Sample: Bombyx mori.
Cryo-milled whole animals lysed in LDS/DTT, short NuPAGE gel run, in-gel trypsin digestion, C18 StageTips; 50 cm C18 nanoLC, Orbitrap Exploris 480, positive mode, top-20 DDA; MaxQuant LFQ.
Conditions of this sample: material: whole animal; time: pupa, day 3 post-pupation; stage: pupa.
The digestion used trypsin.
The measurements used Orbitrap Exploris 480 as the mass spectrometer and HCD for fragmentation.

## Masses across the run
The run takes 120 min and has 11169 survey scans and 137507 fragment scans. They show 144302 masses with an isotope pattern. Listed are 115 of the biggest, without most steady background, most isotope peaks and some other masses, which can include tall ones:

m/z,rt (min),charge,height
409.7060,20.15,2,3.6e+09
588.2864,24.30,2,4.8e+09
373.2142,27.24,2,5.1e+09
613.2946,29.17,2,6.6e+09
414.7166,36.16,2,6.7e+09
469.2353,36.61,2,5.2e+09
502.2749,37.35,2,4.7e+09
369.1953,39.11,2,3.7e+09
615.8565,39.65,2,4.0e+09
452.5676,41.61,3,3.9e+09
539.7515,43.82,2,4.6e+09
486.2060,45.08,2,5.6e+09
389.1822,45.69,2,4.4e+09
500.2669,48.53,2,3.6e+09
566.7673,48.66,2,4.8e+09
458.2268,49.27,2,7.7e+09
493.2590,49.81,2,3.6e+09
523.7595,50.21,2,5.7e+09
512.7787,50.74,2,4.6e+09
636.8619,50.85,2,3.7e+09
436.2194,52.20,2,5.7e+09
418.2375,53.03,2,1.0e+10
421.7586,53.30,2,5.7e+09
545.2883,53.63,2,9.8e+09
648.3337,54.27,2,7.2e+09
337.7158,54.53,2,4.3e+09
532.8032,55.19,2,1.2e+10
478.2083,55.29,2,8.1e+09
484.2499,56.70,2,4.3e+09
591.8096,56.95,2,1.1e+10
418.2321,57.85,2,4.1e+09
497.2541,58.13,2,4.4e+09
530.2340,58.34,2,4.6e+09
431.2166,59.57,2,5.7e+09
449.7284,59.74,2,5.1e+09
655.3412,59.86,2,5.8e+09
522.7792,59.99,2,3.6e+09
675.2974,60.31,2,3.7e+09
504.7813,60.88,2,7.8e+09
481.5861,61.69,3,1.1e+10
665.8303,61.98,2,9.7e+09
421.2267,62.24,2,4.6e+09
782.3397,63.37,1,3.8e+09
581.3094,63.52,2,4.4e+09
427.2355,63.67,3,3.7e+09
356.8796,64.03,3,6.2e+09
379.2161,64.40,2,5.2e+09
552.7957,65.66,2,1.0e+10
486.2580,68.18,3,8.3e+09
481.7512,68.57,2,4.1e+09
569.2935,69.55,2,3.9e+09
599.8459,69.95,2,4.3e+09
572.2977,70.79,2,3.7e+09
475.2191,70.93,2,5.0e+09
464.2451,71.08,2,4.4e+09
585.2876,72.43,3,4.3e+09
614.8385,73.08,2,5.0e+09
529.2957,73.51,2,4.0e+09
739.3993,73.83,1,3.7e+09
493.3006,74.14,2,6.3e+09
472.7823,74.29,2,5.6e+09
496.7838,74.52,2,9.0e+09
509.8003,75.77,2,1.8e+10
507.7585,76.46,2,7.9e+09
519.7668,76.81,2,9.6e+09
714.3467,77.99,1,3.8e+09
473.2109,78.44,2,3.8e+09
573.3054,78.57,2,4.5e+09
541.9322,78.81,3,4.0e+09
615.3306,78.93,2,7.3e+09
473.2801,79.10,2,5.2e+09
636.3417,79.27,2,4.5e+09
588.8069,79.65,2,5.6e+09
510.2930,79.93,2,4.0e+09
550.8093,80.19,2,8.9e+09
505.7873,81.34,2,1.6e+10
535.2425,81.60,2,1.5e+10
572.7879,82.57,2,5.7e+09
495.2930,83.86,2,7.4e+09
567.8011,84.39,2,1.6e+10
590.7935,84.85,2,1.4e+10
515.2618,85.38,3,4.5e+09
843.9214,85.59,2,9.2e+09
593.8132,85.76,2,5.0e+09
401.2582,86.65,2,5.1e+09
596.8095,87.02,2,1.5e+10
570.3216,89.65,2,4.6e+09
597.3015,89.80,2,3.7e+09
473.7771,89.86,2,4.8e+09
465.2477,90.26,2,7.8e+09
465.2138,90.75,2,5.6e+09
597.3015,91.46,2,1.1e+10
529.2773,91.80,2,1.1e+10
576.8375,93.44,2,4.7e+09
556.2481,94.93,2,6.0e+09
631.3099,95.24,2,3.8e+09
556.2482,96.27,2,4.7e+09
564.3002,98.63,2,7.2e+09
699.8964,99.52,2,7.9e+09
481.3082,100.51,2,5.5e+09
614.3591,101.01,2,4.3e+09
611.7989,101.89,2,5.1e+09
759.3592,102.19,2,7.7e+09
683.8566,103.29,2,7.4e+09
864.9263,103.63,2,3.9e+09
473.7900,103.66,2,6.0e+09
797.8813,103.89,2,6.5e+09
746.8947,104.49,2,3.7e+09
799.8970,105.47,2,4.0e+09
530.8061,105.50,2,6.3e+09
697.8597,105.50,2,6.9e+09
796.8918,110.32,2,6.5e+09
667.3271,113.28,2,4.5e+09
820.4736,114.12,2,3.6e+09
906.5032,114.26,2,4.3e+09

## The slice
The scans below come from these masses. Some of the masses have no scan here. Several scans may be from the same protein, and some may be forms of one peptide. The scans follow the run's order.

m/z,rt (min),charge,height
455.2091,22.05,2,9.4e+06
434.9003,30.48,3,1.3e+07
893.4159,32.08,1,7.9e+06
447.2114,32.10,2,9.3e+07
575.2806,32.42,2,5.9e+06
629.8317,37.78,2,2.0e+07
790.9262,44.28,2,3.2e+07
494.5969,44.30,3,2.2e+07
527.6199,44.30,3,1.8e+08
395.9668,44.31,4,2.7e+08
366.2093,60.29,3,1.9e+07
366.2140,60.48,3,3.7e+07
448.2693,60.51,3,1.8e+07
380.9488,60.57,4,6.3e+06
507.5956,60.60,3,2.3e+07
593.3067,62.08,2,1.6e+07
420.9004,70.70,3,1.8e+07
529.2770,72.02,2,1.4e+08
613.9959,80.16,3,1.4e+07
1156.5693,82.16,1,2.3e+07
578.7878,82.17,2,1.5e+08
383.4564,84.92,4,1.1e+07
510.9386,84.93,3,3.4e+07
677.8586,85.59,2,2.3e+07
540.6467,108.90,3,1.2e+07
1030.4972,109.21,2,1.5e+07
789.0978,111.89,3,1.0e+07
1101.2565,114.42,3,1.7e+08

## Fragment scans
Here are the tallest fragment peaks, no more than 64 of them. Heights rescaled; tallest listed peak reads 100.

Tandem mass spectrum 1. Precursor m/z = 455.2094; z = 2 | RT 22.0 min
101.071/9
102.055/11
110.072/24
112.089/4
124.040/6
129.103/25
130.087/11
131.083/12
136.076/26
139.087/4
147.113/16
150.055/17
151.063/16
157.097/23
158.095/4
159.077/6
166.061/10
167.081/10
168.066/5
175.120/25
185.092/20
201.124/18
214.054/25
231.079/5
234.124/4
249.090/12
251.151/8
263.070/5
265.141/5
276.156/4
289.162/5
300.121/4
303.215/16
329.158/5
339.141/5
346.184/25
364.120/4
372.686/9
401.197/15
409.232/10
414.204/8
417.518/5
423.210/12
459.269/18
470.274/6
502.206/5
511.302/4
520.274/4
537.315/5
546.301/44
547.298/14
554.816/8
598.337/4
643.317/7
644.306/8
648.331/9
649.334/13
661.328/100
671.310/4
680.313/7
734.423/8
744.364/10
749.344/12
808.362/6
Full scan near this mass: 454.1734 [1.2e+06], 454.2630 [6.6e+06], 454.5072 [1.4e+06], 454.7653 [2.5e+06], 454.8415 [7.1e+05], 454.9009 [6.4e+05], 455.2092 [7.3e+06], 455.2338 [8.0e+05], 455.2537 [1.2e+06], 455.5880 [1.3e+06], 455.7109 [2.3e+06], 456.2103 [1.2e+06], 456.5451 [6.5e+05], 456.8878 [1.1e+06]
Annotation: y1 175.120, y2 289.162, y3 346.184, y4 459.269, y5 546.301, y6 661.328, y7 808.362, b2 249.090, b3 364.120, y1-NH3 158.095, y3-NH3 329.158, y5-NH3++ 265.141, y6-H2O 643.317, y6-NH3 644.306, y7-CH4SO 744.364, b2-CH4SO 185.092, b2-H2O 231.079, b3-CH4SO 300.121, precursor-CH4SO++ 423.210, immonium R-NH3 112.089
Hits:
* TM[+15.9949]DSLGNR - 0.99
From: Uncharacterized protein (101746510, A0A8R2DMK0)

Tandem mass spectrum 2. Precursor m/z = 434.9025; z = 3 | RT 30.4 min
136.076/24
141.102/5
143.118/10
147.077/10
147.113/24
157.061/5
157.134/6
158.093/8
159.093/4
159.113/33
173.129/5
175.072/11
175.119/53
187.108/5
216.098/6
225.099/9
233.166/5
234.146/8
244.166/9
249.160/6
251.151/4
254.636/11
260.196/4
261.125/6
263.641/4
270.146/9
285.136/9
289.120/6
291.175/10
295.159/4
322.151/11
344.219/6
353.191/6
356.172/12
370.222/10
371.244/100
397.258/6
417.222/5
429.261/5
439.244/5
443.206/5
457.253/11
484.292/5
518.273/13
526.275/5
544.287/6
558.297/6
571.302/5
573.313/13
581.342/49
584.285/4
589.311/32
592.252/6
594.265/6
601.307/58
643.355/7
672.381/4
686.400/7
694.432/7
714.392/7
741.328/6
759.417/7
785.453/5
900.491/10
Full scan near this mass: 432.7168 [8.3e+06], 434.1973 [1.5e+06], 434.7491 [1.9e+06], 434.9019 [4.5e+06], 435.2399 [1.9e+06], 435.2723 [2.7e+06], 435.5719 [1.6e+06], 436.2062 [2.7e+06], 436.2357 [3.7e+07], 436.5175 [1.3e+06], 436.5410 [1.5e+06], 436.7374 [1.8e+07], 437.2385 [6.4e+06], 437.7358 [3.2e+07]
Annotation: y1 147.113, y2 234.146, y4 518.273, y5 589.311, y5++ 295.159, y7 759.417, b3 370.222, b4 457.253, b5 544.287, b6 601.307, b7 714.392, y5-H2O 571.302, b3-NH3 353.191, b4-H2O 439.244, b5-H2O 526.275, b5-H2O++ 263.641, b6-NH3 584.285, a4 429.261, a6 573.313, a7 686.400, int. AFH 356.172, int. AFHS 443.206
Hits:
* RVNSSGIAFHSK - 0.99
From: Fatty acid synthase (A0A8R2R2F9)

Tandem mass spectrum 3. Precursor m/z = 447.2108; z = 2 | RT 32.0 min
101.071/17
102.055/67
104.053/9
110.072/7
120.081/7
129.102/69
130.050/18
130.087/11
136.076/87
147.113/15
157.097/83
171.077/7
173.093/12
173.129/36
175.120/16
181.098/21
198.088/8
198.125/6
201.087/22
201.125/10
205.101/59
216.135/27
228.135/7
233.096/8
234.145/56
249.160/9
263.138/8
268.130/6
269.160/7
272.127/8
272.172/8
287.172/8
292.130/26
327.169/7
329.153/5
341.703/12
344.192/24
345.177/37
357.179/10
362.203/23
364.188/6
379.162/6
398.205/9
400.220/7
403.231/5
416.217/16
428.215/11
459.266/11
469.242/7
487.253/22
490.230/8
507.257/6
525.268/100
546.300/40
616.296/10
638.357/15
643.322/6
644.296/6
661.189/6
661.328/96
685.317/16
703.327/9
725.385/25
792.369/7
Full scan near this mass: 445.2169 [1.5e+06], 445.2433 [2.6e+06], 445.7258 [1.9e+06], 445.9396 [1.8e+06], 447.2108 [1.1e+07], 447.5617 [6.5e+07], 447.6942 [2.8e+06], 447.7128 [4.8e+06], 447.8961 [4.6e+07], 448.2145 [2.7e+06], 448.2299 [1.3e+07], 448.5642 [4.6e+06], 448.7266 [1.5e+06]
Against scan 1, the neutral mass is about 16.00 Da lighter. Shared peaks include that scan's y1, y4, y5 and y6. Shifted by that mass: that scan's b2 to 233.096, y7 to 792.369.
Annotation: y1 175.120, y4 459.266, y5 546.300, y6 661.328, y7 792.369, b2 233.096, y6-H2O 643.322, y6-NH3 644.296, a2 205.101, immonium M 104.053
Hits:
* TMDSLGNR - 0.99
From: Uncharacterized protein (101746510, A0A8R2DMK0)
Probably mixed in: SKAEAESLYQSK/3 at m/z 447.56, with y1 147.113, b2 216.135, y2 234.145, b3 287.172, y3 362.203, b4 416.217, b5 487.253, y4 525.268, b6 616.296, b7 703.327, y6 725.385

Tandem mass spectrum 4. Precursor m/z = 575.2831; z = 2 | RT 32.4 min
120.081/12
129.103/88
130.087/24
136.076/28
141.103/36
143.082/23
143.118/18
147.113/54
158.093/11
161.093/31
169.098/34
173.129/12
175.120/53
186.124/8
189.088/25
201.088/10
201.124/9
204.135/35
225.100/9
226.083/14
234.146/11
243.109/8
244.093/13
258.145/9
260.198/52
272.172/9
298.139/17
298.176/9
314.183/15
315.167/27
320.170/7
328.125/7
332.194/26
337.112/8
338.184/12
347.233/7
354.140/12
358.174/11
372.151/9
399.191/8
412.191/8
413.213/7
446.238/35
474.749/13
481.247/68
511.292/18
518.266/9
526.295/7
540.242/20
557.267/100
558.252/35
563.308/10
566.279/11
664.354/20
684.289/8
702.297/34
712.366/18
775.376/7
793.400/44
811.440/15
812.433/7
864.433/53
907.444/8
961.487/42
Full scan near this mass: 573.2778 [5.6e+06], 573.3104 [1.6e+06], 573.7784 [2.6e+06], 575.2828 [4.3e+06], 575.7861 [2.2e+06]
Annotation: y1 147.113, y2 260.198, y5 563.308, y6 664.354, y7 793.400, y8 864.433, y9 961.487, y9++ 481.247, b2 189.088, y1-H2O 129.103, y1-NH3 130.087, a2 161.093, a3 258.145, precursor-H2O++ 566.279, int. PAE 298.139, int. TPAE 399.191
Hits:
* STPAETSTDIK - 0.90
From: BAT2 N-terminal domain-containing protein (A0A8R2R4Q4)

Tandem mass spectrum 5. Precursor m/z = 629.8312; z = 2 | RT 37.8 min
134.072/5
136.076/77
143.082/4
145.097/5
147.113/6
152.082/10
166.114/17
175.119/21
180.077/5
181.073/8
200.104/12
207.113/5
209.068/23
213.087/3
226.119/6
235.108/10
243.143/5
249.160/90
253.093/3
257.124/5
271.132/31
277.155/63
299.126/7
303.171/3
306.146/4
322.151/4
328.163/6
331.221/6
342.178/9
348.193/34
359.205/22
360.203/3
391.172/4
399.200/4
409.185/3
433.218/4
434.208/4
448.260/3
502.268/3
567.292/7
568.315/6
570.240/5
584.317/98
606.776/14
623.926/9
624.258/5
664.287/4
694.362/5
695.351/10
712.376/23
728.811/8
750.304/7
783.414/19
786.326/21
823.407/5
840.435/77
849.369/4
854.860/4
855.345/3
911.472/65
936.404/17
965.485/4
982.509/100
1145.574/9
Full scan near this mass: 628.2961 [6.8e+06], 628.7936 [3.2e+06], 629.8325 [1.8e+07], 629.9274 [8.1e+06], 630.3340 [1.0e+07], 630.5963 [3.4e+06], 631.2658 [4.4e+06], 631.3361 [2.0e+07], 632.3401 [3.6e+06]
Annotation: y1 175.119, y3 359.205, y5 584.317, y6 712.376, y7 783.414, y8 840.435, y9 911.472, y10 982.509, y11 1145.574, b2 277.155, b3 348.193, y3-NH3 342.178, y5-NH3 567.292, y6-H2O 694.362, y6-NH3 695.351, y8-NH3 823.407, y10-NH3 965.485, a2 249.160, int. AA 143.082, int. AQ 200.104, int. YA-CO 207.113, int. QP 226.119, int. YA 235.108, int. GAQ 257.124, int. YAA 306.146, int. AGAQ 328.163, immonium Y 136.076
Hits:
* LYAAGAQPQPSR - 0.99
From: Fatty acid synthase (A0A8R2R2F9)

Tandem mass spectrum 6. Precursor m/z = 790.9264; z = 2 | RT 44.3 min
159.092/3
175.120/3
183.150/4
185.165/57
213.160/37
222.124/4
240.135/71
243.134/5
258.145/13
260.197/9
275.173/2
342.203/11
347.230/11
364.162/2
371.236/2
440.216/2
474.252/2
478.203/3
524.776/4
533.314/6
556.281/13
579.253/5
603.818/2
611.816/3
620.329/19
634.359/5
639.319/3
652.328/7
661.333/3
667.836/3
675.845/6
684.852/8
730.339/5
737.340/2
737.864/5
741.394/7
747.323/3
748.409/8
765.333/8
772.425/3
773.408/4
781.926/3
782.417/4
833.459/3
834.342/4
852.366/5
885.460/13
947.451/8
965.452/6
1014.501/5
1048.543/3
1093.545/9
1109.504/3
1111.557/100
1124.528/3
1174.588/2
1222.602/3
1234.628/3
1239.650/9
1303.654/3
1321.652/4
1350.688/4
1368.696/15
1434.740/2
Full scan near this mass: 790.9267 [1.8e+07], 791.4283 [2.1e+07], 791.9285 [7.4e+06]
Annotation: y2 260.197, y3 347.230, y4 533.314, y5 634.359, y7 885.460, y8 1014.501, y9 1111.557, y9++ 556.281, y10 1239.650, y10++ 620.329, y11 1368.696, y11++ 684.852, y12++ 741.394, b2 213.160, b3 342.203, b7 833.459, b8++ 474.252, b9 1048.543, b9++ 524.776, b10 1234.628, b11 1321.652, b11++ 661.333, b12 1434.740, y9-H2O 1093.545, y10-NH3++ 611.816, y11-H2O 1350.688, y11-H2O++ 675.845, b11-H2O 1303.654, b11-H2O++ 652.328, a2 185.165, precursor-H2O++ 781.926, precursor-NH3++ 782.417, int. EK-H2O 240.135, int. IE 243.134, int. EK 258.145, int. PEH 364.162, int. PEHN 478.203, int. PEHNT 579.253, int. PEHNTW 765.333, immonium W 159.092
Hits:
* VIEKPEHNTWSIK - 0.99
From: Uncharacterized protein (101746510, A0A8R2DMK0)

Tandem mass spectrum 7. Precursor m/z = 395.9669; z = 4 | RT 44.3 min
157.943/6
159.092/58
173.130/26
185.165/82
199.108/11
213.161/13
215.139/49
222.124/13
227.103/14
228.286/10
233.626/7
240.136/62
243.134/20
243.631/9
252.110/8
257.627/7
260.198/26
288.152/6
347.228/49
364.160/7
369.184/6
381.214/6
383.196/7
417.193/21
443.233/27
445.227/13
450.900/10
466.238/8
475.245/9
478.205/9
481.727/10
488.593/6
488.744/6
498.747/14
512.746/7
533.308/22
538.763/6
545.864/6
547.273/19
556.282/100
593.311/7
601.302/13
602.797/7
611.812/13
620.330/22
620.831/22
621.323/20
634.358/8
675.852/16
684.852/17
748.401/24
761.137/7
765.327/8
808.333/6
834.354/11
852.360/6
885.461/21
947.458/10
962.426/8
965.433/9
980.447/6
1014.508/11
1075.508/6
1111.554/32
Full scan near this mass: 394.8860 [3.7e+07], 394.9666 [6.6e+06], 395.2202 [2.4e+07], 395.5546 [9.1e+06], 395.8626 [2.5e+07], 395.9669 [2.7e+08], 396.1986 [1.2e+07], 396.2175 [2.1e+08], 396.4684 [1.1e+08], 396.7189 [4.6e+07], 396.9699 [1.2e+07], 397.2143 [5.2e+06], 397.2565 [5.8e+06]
The same neutral mass as scan 6, at another charge and at about the same time. Recurring here: scan 6's y4, y5, y7, y8, y9, y9++, y10++ and y11++.
Annotation: y2 260.198, y3 347.228, y4 533.308, y5 634.358, y6 748.401, y7 885.461, y7++ 443.233, y8 1014.508, y9 1111.554, y9++ 556.282, y10++ 620.330, y11++ 684.852, b2 213.161, y8-H2O++ 498.747, y9-H2O++ 547.273, y10-NH3++ 611.812, y11-H2O++ 675.852, a2 185.165, int. PE-CO 199.108, int. IE-CO 215.139, int. PE 227.103, int. IE 243.134, int. HN 252.110, int. PEH 364.160, int. PEHN 478.205, immonium W 159.092, y10++ isotope 620.831
Hits:
* VIEKPEHNTWSIK - 0.99
From: Uncharacterized protein (101746510, A0A8R2DMK0)

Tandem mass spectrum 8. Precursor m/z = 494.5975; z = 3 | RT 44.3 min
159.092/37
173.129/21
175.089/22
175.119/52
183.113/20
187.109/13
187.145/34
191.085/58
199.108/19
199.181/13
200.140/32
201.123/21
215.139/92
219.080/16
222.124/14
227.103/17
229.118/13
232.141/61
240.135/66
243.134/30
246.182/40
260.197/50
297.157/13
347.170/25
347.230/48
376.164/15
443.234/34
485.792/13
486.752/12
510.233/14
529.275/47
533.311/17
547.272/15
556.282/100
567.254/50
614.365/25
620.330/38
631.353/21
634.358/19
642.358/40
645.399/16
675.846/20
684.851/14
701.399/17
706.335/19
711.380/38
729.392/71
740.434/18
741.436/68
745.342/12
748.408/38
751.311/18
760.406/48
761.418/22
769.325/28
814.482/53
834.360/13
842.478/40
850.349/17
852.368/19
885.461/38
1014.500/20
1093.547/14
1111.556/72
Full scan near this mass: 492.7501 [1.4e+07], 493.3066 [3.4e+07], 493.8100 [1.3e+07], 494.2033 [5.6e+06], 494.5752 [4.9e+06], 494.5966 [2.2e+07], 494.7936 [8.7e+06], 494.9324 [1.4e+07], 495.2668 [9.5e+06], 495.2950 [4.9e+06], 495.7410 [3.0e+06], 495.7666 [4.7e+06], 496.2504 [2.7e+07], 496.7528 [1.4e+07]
Compared with scan 6, the neutral mass is about 99.07 Da lighter. The two peak together, so the shorter may have broken off the longer in the ion source. The peaks in common include scan 6's y4, y5, y7, y8, y9, y9++, y10++ and y11++. Shifted by that mass: scan 6's b3 to 243.134 (b2 here).
Annotation: y2 260.197, y3 347.230, y4 533.311, y5 634.358, y7 885.461, y7++ 443.234, y8 1014.500, y9 1111.556, y9++ 556.282, y10++ 620.330, y11++ 684.851, b2 243.134, y9-H2O 1093.547, y9-H2O++ 547.272, y11-H2O++ 675.846, a2 215.139, immonium W 159.092
Hits:
* IEKPEHNTWSIK - 0.99
From: Uncharacterized protein (101746510, A0A8R2DMK0)

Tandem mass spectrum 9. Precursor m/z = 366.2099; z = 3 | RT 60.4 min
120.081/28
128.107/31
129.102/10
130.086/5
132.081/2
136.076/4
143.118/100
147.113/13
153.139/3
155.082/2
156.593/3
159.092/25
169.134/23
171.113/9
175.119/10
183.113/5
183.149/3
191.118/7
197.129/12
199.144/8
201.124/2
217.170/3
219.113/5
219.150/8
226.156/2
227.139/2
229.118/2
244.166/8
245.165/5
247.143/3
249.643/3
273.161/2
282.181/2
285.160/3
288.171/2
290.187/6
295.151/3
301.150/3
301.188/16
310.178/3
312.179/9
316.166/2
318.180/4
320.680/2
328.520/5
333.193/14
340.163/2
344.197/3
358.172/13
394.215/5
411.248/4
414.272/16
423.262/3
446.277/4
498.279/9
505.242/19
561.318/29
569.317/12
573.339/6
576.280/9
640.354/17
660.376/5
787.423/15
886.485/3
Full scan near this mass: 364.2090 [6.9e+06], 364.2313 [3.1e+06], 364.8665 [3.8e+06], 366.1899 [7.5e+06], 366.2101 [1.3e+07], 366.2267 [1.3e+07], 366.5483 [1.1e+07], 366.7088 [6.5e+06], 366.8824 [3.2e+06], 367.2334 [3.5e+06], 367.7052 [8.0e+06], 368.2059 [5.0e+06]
Annotation: y1 175.119, y2 312.179, y2++ 156.593, y3 411.248, y4 498.279, y4++ 249.643, y5 569.317, y5++ 285.160, y6 640.354, y6++ 320.680, y7 787.423, y7++ 394.215, y8 886.485, y9+++ 328.520, y2-NH3 295.151, a2 183.149, int. VFA 318.180, int. PVF 344.197, immonium F 120.081
Hits:
* LPVFAASVHR - 0.90
From: Fatty acid synthase (A0A8R2R2F9)

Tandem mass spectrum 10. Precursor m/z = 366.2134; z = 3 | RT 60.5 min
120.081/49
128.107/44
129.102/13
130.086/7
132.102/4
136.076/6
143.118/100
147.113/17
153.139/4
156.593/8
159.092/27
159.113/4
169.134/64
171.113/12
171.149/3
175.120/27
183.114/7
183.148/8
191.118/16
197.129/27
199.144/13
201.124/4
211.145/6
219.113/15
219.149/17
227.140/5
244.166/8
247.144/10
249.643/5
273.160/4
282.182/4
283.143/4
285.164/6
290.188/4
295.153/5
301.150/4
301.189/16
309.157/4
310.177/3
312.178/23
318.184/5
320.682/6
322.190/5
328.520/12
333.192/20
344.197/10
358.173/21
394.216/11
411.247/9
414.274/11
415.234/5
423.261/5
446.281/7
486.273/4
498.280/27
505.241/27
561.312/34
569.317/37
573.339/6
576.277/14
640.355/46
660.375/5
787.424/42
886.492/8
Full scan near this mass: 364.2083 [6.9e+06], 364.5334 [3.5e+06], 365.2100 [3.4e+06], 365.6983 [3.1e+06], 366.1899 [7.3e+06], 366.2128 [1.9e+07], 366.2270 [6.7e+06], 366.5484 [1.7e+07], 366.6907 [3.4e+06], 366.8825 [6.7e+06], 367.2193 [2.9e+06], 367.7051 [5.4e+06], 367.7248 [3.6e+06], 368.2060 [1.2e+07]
The same precursor as scan 9 and at about the same time. The peaks in common include that scan's y5, y5++, y6, y6++, y7, y7++, y8 and y9+++.
Annotation: y1 175.120, y2 312.178, y2++ 156.593, y3 411.247, y4 498.280, y4++ 249.643, y5 569.317, y5++ 285.164, y6 640.355, y6++ 320.682, y7 787.424, y7++ 394.216, y8 886.492, y9+++ 328.520, b2 211.145, y2-NH3 295.153, a2 183.148, int. VFA 318.184, int. PVF 344.197, int. PVFA 415.234, int. PVFAA 486.273, immonium F 120.081
Hits:
* LPVFAASVHR - 0.99
From: Fatty acid synthase (A0A8R2R2F9)

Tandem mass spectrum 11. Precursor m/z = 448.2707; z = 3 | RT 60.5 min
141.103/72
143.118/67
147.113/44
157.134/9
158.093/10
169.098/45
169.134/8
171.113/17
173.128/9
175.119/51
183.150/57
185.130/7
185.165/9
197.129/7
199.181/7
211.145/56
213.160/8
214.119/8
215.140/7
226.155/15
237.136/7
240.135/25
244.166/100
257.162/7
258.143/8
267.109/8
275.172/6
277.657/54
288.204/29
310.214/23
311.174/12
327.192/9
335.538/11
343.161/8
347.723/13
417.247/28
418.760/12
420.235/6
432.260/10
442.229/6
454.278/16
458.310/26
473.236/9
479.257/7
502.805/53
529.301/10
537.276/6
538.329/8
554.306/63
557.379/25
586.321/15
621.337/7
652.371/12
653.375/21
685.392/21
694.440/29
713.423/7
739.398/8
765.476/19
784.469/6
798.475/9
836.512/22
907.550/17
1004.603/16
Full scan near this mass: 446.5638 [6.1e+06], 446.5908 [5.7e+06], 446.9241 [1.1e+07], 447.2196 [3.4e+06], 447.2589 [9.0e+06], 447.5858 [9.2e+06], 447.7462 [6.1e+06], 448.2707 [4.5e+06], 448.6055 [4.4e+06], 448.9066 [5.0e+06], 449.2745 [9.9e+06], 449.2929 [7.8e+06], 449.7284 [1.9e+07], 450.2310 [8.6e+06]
Annotation: y1 175.119, y4 458.310, y5 557.379, y6 694.440, y6++ 347.723, y7 765.476, y8 836.512, y8++ 418.760, y9 907.550, y9++ 454.278, y10 1004.603, y10++ 502.805, y11++ 538.329, b2 171.113, y1-NH3 158.093, y2-NH3 257.162, a2 143.118, int. AAA 214.119, int. APA 240.135, int. APAA 311.174
Hits:
* AVPAPAAAHVALVR - 0.99
From: Fatty acid synthase (A0A8R2R2F9)

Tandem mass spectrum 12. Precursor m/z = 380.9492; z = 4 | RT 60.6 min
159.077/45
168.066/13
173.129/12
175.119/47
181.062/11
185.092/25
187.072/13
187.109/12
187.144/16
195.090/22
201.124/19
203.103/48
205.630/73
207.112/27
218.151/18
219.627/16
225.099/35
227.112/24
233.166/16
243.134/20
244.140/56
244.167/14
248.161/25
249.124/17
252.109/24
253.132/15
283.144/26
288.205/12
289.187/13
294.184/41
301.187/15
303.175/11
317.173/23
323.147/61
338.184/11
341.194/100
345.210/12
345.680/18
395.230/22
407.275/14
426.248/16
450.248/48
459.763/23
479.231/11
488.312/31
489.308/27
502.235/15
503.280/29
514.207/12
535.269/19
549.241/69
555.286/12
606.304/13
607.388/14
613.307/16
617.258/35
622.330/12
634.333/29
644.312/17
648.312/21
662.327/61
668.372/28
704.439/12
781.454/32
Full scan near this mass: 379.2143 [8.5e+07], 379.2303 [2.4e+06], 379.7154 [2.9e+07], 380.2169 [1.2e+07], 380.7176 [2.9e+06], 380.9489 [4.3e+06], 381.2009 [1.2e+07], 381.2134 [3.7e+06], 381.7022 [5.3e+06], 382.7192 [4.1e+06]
Annotation: y2 218.151, y3 289.187, y4 426.248, y5 555.286, y6 668.372, y7 781.454, y8++ 459.763, y9++ 503.280, y2-NH3 201.124, a2 203.103
Hits:
* TEDAVSHLLEHAAK - 0.90
From: Fatty acid synthase (A0A8R2R2F9)

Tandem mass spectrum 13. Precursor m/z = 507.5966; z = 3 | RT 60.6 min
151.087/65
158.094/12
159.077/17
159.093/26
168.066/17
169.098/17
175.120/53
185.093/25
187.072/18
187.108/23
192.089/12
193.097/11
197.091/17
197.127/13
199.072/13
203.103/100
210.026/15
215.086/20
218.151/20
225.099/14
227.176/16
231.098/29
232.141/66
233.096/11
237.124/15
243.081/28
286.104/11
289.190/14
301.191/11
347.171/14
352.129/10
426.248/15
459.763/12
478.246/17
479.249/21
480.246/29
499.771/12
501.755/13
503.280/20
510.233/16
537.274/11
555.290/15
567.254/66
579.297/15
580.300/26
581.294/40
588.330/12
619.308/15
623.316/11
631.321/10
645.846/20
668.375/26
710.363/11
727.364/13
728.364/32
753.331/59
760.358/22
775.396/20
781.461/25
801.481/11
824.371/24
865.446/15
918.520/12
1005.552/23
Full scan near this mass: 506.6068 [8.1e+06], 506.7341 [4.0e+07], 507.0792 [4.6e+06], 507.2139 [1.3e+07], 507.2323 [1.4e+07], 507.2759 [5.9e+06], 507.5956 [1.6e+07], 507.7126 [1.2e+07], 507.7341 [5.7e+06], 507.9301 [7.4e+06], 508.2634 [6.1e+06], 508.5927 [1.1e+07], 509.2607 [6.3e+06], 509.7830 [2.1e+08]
The same neutral mass as scan 12, at another charge and at about the same time. Shared peaks include that scan's y2, y3, y4, y5, y6, y7, y8++ and y9++.
Annotation: y2 218.151, y3 289.190, y4 426.248, y5 555.290, y6 668.375, y7 781.461, y8 918.520, y8++ 459.763, y9 1005.552, y9++ 503.280, y11++ 588.330, y12++ 645.846, y13++ 710.363, b2 231.098, y5-H2O 537.274, a2 203.103
Hits:
* TEDAVSHLLEHAAK - 0.99
From: Fatty acid synthase (A0A8R2R2F9)

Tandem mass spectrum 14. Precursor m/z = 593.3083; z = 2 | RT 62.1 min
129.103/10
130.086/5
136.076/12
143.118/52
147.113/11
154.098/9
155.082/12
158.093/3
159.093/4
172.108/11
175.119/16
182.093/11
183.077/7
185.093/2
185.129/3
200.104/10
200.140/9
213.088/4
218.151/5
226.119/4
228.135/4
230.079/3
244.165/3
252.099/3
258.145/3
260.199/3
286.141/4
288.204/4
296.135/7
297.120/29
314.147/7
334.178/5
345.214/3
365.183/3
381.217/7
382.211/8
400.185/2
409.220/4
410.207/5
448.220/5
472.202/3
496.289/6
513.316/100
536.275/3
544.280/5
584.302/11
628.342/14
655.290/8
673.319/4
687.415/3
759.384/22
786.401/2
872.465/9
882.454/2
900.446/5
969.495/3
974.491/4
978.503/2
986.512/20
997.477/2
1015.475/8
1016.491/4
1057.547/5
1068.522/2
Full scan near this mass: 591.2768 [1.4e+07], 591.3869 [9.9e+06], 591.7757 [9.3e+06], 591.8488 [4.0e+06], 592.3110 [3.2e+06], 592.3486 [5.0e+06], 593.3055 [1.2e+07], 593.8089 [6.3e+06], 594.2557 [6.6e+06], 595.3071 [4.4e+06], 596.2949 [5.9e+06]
Annotation: y1 175.119, y2 288.204, y4 513.316, y5 628.342, y6 759.384, y7 872.465, y8 986.512, y9 1057.547, b2 200.104, b3 314.147, y1-NH3 158.093, y4-NH3 496.289, b2-H2O 182.093, b2-NH3 183.077, b3-H2O 296.135, b3-NH3 297.120, b4-H2O 409.220, b4-NH3 410.207, b6-H2O 655.290, a2 172.108, precursor-H2O++ 584.302, int. DP-CO 185.093, int. NL-CO 200.140, int. DP 213.088, int. PQ 226.119, int. NL 228.135
Hits:
* QANLMDPQLR - 0.99
From: Fatty acid synthase (A0A8R2R2F9)

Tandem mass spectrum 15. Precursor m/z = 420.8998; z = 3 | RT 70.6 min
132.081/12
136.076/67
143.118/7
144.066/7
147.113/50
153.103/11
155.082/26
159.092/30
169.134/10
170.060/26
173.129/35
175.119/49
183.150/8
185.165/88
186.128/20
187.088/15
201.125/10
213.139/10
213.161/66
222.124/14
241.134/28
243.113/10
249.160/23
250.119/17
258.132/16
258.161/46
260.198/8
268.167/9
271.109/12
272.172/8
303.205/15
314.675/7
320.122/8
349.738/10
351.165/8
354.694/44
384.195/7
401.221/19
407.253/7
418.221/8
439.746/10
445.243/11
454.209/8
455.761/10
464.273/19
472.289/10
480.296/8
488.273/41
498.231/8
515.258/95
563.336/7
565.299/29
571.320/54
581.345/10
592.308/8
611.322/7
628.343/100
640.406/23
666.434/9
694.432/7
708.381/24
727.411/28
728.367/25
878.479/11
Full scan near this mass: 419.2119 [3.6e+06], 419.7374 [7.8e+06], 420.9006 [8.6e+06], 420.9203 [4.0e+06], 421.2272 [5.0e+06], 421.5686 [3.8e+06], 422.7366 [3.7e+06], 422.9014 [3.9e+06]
Annotation: y1 175.119, y5 571.320, y6 708.381, y6++ 354.694, y8 878.479, y8++ 439.746, y9++ 488.273, a2 258.161, int. PGL 268.167, immonium W 159.092
Hits:
* WVPGLHGLPER - 0.99
From: Fatty acid synthase (A0A8R2R2F9)

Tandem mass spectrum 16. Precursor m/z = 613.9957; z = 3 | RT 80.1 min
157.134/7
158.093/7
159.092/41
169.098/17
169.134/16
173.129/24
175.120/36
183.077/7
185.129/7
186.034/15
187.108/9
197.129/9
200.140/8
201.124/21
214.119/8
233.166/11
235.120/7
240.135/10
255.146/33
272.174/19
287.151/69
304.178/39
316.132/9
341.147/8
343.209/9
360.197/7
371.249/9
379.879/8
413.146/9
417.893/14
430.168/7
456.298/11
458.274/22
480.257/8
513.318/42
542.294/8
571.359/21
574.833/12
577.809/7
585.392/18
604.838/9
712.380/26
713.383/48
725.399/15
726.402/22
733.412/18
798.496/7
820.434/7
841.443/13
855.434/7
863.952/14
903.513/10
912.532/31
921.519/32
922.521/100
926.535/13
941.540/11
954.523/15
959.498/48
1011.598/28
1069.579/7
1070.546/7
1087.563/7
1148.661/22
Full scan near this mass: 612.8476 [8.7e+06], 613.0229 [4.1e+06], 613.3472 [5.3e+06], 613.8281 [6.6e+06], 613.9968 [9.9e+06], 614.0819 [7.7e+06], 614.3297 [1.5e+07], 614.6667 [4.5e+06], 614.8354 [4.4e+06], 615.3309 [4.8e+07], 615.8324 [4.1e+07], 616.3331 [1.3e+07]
Annotation: y1 175.120, y4 458.274, y5 571.359, y8 912.532, y9 1011.598, y10 1148.661, y10++ 574.833, y12++ 713.383, y14++ 820.434, y15++ 863.952, b2 201.124, y1-NH3 158.093, y15-NH3++ 855.434, a2 173.129
Hits:
* LSDVNYHVNNLLSPVR - 0.98
From: Fatty acid synthase (A0A8R2R2F9)

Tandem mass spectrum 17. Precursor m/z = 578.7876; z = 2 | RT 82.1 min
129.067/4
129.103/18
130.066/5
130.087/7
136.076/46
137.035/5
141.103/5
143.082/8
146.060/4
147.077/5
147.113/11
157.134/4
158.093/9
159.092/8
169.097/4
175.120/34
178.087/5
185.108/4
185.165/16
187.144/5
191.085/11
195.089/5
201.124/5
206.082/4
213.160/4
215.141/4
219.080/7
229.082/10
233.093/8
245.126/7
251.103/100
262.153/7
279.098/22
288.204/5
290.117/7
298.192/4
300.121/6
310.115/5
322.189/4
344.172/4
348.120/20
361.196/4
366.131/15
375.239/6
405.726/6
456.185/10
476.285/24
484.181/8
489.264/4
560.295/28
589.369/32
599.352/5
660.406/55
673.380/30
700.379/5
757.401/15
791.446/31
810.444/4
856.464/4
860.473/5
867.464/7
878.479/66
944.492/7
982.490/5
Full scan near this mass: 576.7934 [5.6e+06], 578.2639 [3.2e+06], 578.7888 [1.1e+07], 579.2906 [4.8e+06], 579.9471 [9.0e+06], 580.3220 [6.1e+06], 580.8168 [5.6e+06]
Annotation: y1 175.120, y2 262.153, y3 375.239, y4 476.285, y5 589.369, y6 660.406, y7 791.446, y8 878.479, b2 279.098, b3 366.131, y1-NH3 158.093, y2-NH3 245.126, y6-NH3++ 322.189, y8-H2O 860.473, b3-H2O 348.120, a2 251.103, int. LT-CO 187.144, int. SM-CO 191.085, int. LS 201.124, int. LT 215.141, int. SM 219.080, int. SMA 290.117, immonium Y 136.076
Hits:
* DYSMALTLSR - 0.99
From: Uncharacterized protein (101746510, A0A8R2DMK0)

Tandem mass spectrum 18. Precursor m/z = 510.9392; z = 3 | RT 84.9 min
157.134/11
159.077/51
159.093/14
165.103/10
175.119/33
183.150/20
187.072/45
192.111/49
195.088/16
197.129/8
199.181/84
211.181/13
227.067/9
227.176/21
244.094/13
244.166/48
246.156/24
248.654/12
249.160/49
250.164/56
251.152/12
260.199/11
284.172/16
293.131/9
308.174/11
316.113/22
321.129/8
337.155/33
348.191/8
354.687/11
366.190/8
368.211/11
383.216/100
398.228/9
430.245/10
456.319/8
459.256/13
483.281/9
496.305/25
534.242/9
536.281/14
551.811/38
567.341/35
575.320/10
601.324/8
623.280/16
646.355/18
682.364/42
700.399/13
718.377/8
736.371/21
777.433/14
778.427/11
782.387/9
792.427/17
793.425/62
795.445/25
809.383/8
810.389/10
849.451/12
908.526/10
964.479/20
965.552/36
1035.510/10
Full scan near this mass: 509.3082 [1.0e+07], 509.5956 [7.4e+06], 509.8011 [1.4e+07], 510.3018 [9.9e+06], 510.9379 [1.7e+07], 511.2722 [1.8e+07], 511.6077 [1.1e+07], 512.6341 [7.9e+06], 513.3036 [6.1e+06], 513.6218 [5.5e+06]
Annotation: y1 175.119, y2 246.156, y3 383.216, y3++ 192.111, y4 496.305, y4++ 248.654, y5 567.341, y5++ 284.172, y6 682.364, y7 795.445, y7++ 398.228, y8 908.526, y9 965.552, y9++ 483.281, y10++ 551.811, b2 187.072, b3 316.113, b6 623.280, b7 736.371, b8 849.451, b9 964.479, b10 1035.510, y3-NH3 366.190, y7-H2O 777.433, y7-NH3 778.427, a2 159.077, int. HG 195.088, int. LL-CO 199.181, int. LL 227.176, int. LH 251.152, int. LHG 308.174
Hits:
* DAELHGLLDAIHAR - 0.99
From: Fatty acid synthase (A0A8R2R2F9)

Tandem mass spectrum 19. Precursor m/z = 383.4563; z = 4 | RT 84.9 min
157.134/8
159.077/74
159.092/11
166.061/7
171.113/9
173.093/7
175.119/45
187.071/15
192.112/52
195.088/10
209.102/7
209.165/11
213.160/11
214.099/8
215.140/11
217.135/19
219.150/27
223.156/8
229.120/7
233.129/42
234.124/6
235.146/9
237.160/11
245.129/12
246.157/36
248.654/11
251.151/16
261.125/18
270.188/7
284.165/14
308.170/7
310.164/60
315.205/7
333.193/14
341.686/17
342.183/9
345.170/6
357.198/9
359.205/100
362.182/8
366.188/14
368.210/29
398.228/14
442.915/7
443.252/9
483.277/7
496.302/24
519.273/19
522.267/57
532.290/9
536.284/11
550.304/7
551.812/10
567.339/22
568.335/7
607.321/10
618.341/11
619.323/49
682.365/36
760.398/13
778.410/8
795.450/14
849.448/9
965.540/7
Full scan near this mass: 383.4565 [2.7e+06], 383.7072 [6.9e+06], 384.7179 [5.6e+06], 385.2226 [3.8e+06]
Same neutral mass as scan 18, in a different charge state and at about the same time. Recurring here: that scan's y4, y4++, y5, y6, y7, y7++, y9++ and y10++.
Annotation: y1 175.119, y2 246.157, y3++ 192.112, y4 496.302, y4++ 248.654, y5 567.339, y6 682.365, y6++ 341.686, y7 795.450, y7++ 398.228, y9++ 483.277, y10++ 551.812, y10+++ 368.210, b2 187.071, b8 849.448, y3-NH3 366.188, a2 159.077, int. LHG 308.170
Hits:
* DAELHGLLDAIHAR - 0.99
From: Fatty acid synthase (A0A8R2R2F9)

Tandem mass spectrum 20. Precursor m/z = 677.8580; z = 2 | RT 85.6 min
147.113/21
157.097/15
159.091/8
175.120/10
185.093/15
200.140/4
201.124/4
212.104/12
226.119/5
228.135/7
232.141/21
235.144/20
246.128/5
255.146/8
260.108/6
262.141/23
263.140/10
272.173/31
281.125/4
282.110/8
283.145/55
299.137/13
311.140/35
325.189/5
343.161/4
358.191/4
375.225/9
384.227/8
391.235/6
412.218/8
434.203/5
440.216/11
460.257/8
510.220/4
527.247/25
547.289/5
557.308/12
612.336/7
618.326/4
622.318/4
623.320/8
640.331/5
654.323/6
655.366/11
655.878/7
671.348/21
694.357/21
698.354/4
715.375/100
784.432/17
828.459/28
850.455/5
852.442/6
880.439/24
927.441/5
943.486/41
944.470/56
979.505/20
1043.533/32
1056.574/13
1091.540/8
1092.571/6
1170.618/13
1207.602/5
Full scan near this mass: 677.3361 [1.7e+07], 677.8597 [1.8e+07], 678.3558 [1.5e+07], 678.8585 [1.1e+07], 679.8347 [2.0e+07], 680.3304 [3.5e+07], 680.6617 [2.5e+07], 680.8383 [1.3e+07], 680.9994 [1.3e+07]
Annotation: y1 175.120, y2 232.141, y4 434.203, y5 547.289, y6 618.326, y7 715.375, y7++ 358.191, y8 828.459, y9 943.486, y10 1056.574, y11 1170.618, b2 185.093, b3 299.137, b4 412.218, b5 527.247, b6 640.331, y7-NH3 698.354, b3-H2O 281.125, b3-NH3 282.110, b5-NH3 510.220, b6-H2O 622.318, a2 157.097, a4 384.227, a6 612.336, int. PNL 325.189, int. NLD 343.161, int. PNLD 440.216
Hits:
* SPNLDIPALSDGR - 0.90
From: Fatty acid synthase (A0A8R2R2F9)

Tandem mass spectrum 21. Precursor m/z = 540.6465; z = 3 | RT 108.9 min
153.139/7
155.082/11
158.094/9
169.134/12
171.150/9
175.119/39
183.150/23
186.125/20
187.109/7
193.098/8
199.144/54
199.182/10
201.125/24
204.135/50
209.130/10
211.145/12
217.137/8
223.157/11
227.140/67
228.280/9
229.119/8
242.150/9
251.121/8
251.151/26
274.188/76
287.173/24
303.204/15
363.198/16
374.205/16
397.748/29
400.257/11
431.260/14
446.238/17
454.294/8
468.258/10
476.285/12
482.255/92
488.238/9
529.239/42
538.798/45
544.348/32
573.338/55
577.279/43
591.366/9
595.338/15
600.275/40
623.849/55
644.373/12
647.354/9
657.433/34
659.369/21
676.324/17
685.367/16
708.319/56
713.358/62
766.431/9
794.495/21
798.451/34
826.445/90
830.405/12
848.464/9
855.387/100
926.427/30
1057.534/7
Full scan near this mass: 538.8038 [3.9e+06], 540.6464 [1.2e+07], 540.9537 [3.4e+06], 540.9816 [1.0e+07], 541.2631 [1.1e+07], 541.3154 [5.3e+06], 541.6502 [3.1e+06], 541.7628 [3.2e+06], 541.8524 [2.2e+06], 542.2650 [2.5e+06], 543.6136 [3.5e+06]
Annotation: y2 204.135, y3 303.204, y5 431.260, y6 544.348, y7 657.433, y8 794.495, y8++ 397.748, y9++ 454.294, b5 529.239, b6 600.275, b7 713.358, b8 826.445, b9++ 482.255, b10++ 538.798, b11++ 595.338, b12++ 623.849, b13++ 659.369, y2-H2O 186.125, y2-NH3 187.109, a7 685.367, a8 798.451, int. LH-CO 223.157, int. LGA 242.150, int. LH 251.151
Hits:
* RDAADALLHLLGAVGK - 0.99
From: Fatty acid synthase (A0A8R2R2F9)

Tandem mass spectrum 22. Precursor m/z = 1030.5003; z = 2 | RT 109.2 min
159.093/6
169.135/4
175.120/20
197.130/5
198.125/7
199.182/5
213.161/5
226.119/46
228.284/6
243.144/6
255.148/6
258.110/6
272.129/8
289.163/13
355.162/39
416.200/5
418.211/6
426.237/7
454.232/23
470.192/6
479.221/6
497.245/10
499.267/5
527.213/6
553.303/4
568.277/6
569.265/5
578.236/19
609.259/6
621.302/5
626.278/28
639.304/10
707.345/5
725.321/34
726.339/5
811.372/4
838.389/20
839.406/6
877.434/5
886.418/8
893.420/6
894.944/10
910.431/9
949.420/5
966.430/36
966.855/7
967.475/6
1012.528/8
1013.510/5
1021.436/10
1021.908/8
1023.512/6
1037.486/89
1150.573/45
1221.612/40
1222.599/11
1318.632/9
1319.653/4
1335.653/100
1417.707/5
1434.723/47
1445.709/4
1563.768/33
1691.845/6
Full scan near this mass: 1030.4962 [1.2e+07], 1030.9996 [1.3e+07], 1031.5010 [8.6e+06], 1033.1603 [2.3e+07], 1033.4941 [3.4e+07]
Annotation: y1 175.120, y2 289.163, y3 418.211, y4 578.236, y6 838.389, y8 1037.486, y9 1150.573, y10 1221.612, y11 1335.653, y12 1434.723, y13 1563.768, y14 1691.845, y15++ 894.944, b3 272.129, b5 497.245, b6 626.278, b8 839.406, b9 910.431, b10 1023.512, b12 1222.599, y7-NH3 949.420, y11-NH3 1318.632, y12-NH3 1417.707, y15-NH3++ 886.418, b5-H2O 479.221, b6-NH3 609.259, b7-H2O 707.345, int. PQ-CO 198.125, int. PQ 226.119, int. QE 258.110, int. PQE 355.162, int. PQEV 454.232, int. DPQE 470.192, int. PQEVN 568.277
Hits:
* VGDPQEVNAIAQLFC[+57.0215]ENR - 0.99
From: Fatty acid synthase (A0A8R2R2F9)

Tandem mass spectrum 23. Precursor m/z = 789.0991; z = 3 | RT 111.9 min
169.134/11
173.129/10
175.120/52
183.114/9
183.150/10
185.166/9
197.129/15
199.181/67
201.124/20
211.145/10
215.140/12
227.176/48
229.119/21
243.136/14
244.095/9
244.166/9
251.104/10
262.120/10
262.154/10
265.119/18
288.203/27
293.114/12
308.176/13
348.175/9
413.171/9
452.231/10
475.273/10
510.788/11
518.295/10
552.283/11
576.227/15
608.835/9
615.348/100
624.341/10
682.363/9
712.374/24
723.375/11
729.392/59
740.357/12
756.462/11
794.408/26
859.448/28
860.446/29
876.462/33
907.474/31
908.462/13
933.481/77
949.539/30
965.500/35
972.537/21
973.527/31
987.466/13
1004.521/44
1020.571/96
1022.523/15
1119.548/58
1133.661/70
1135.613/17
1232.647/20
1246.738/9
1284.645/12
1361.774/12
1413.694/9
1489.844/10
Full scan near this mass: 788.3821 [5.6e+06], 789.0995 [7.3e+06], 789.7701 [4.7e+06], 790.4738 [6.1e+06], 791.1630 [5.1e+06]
Annotation: y1 175.120, y2 288.203, y4 518.295, y5 615.348, y5++ 308.176, y6 729.392, y7 876.462, y8 933.481, y9 1004.521, y10 1119.548, b2 227.176, b8 949.539, b8++ 475.273, b9 1020.571, b9++ 510.788, b10 1133.661, b11 1246.738, b12 1361.774, b14 1489.844, a2 199.181, int. LT-H2O 197.129, int. ID-CO 201.124, int. LT 215.140, int. ID 229.119, int. LE 243.136, int. DAG 244.095, int. FN 262.120
Hits:
* LLLELTHEAIIDAGFNPTELR - 0.99
From: Fatty acid synthase (A0A8R2R2F9)

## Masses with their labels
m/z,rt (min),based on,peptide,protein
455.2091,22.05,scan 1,TM[+15.9949]DSLGNR,Uncharacterized protein (A0A8R2DMK0)
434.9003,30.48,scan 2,RVNSSGIAFHSK,Fatty acid synthase (A0A8R2R2F9)
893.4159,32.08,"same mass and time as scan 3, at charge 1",TMDSLGNR,Uncharacterized protein (A0A8R2DMK0)
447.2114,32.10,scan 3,TMDSLGNR,Uncharacterized protein (A0A8R2DMK0)
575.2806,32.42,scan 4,STPAETSTDIK,BAT2 N-terminal domain-containing protein (A0A8R2R4Q4)
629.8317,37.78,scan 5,LYAAGAQPQPSR,Fatty acid synthase (A0A8R2R2F9)
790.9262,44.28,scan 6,VIEKPEHNTWSIK,Uncharacterized protein (A0A8R2DMK0)
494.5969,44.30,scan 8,IEKPEHNTWSIK,Uncharacterized protein (A0A8R2DMK0)
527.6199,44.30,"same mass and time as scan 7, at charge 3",VIEKPEHNTWSIK,Uncharacterized protein (A0A8R2DMK0)
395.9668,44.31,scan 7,VIEKPEHNTWSIK,Uncharacterized protein (A0A8R2DMK0)
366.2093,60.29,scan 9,LPVFAASVHR,Fatty acid synthase (A0A8R2R2F9)
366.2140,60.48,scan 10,LPVFAASVHR,Fatty acid synthase (A0A8R2R2F9)
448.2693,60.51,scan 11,AVPAPAAAHVALVR,Fatty acid synthase (A0A8R2R2F9)
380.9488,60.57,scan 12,TEDAVSHLLEHAAK,Fatty acid synthase (A0A8R2R2F9)
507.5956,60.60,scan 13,TEDAVSHLLEHAAK,Fatty acid synthase (A0A8R2R2F9)
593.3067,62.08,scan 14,QANLMDPQLR,Fatty acid synthase (A0A8R2R2F9)
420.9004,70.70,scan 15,WVPGLHGLPER,Fatty acid synthase (A0A8R2R2F9)
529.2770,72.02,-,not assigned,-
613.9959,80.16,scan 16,LSDVNYHVNNLLSPVR,Fatty acid synthase (A0A8R2R2F9)
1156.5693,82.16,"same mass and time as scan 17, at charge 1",DYSMALTLSR,Uncharacterized protein (A0A8R2DMK0)
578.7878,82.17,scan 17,DYSMALTLSR,Uncharacterized protein (A0A8R2DMK0)
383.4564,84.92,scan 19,DAELHGLLDAIHAR,Fatty acid synthase (A0A8R2R2F9)
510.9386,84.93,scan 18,DAELHGLLDAIHAR,Fatty acid synthase (A0A8R2R2F9)
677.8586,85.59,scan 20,SPNLDIPALSDGR,Fatty acid synthase (A0A8R2R2F9)
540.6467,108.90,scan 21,RDAADALLHLLGAVGK,Fatty acid synthase (A0A8R2R2F9)
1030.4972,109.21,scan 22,VGDPQEVNAIAQLFC[+57.0215]ENR,Fatty acid synthase (A0A8R2R2F9)
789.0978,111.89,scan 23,LLLELTHEAIIDAGFNPTELR,Fatty acid synthase (A0A8R2R2F9)
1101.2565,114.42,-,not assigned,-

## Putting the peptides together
- Scans 1, 3, 6, 7, 8 and 17: 4 peptides of Uncharacterized protein (101746510, A0A8R2DMK0). These scans cover residues 211-228 and 237-249 of its 251 residues.
- Scans 2, 5, 9, 10, 11, 12, 13, 14, 15, 16, 18, 19, 20, 21, 22 and 23: 13 peptides of Fatty acid synthase (A0A8R2R2F9). These scans cover residues 53-63, 84-114, 312-329, 374-386, 442-455, 459-472, 525-534, 686-697, 741-756 and 786-827 of its 2393 residues.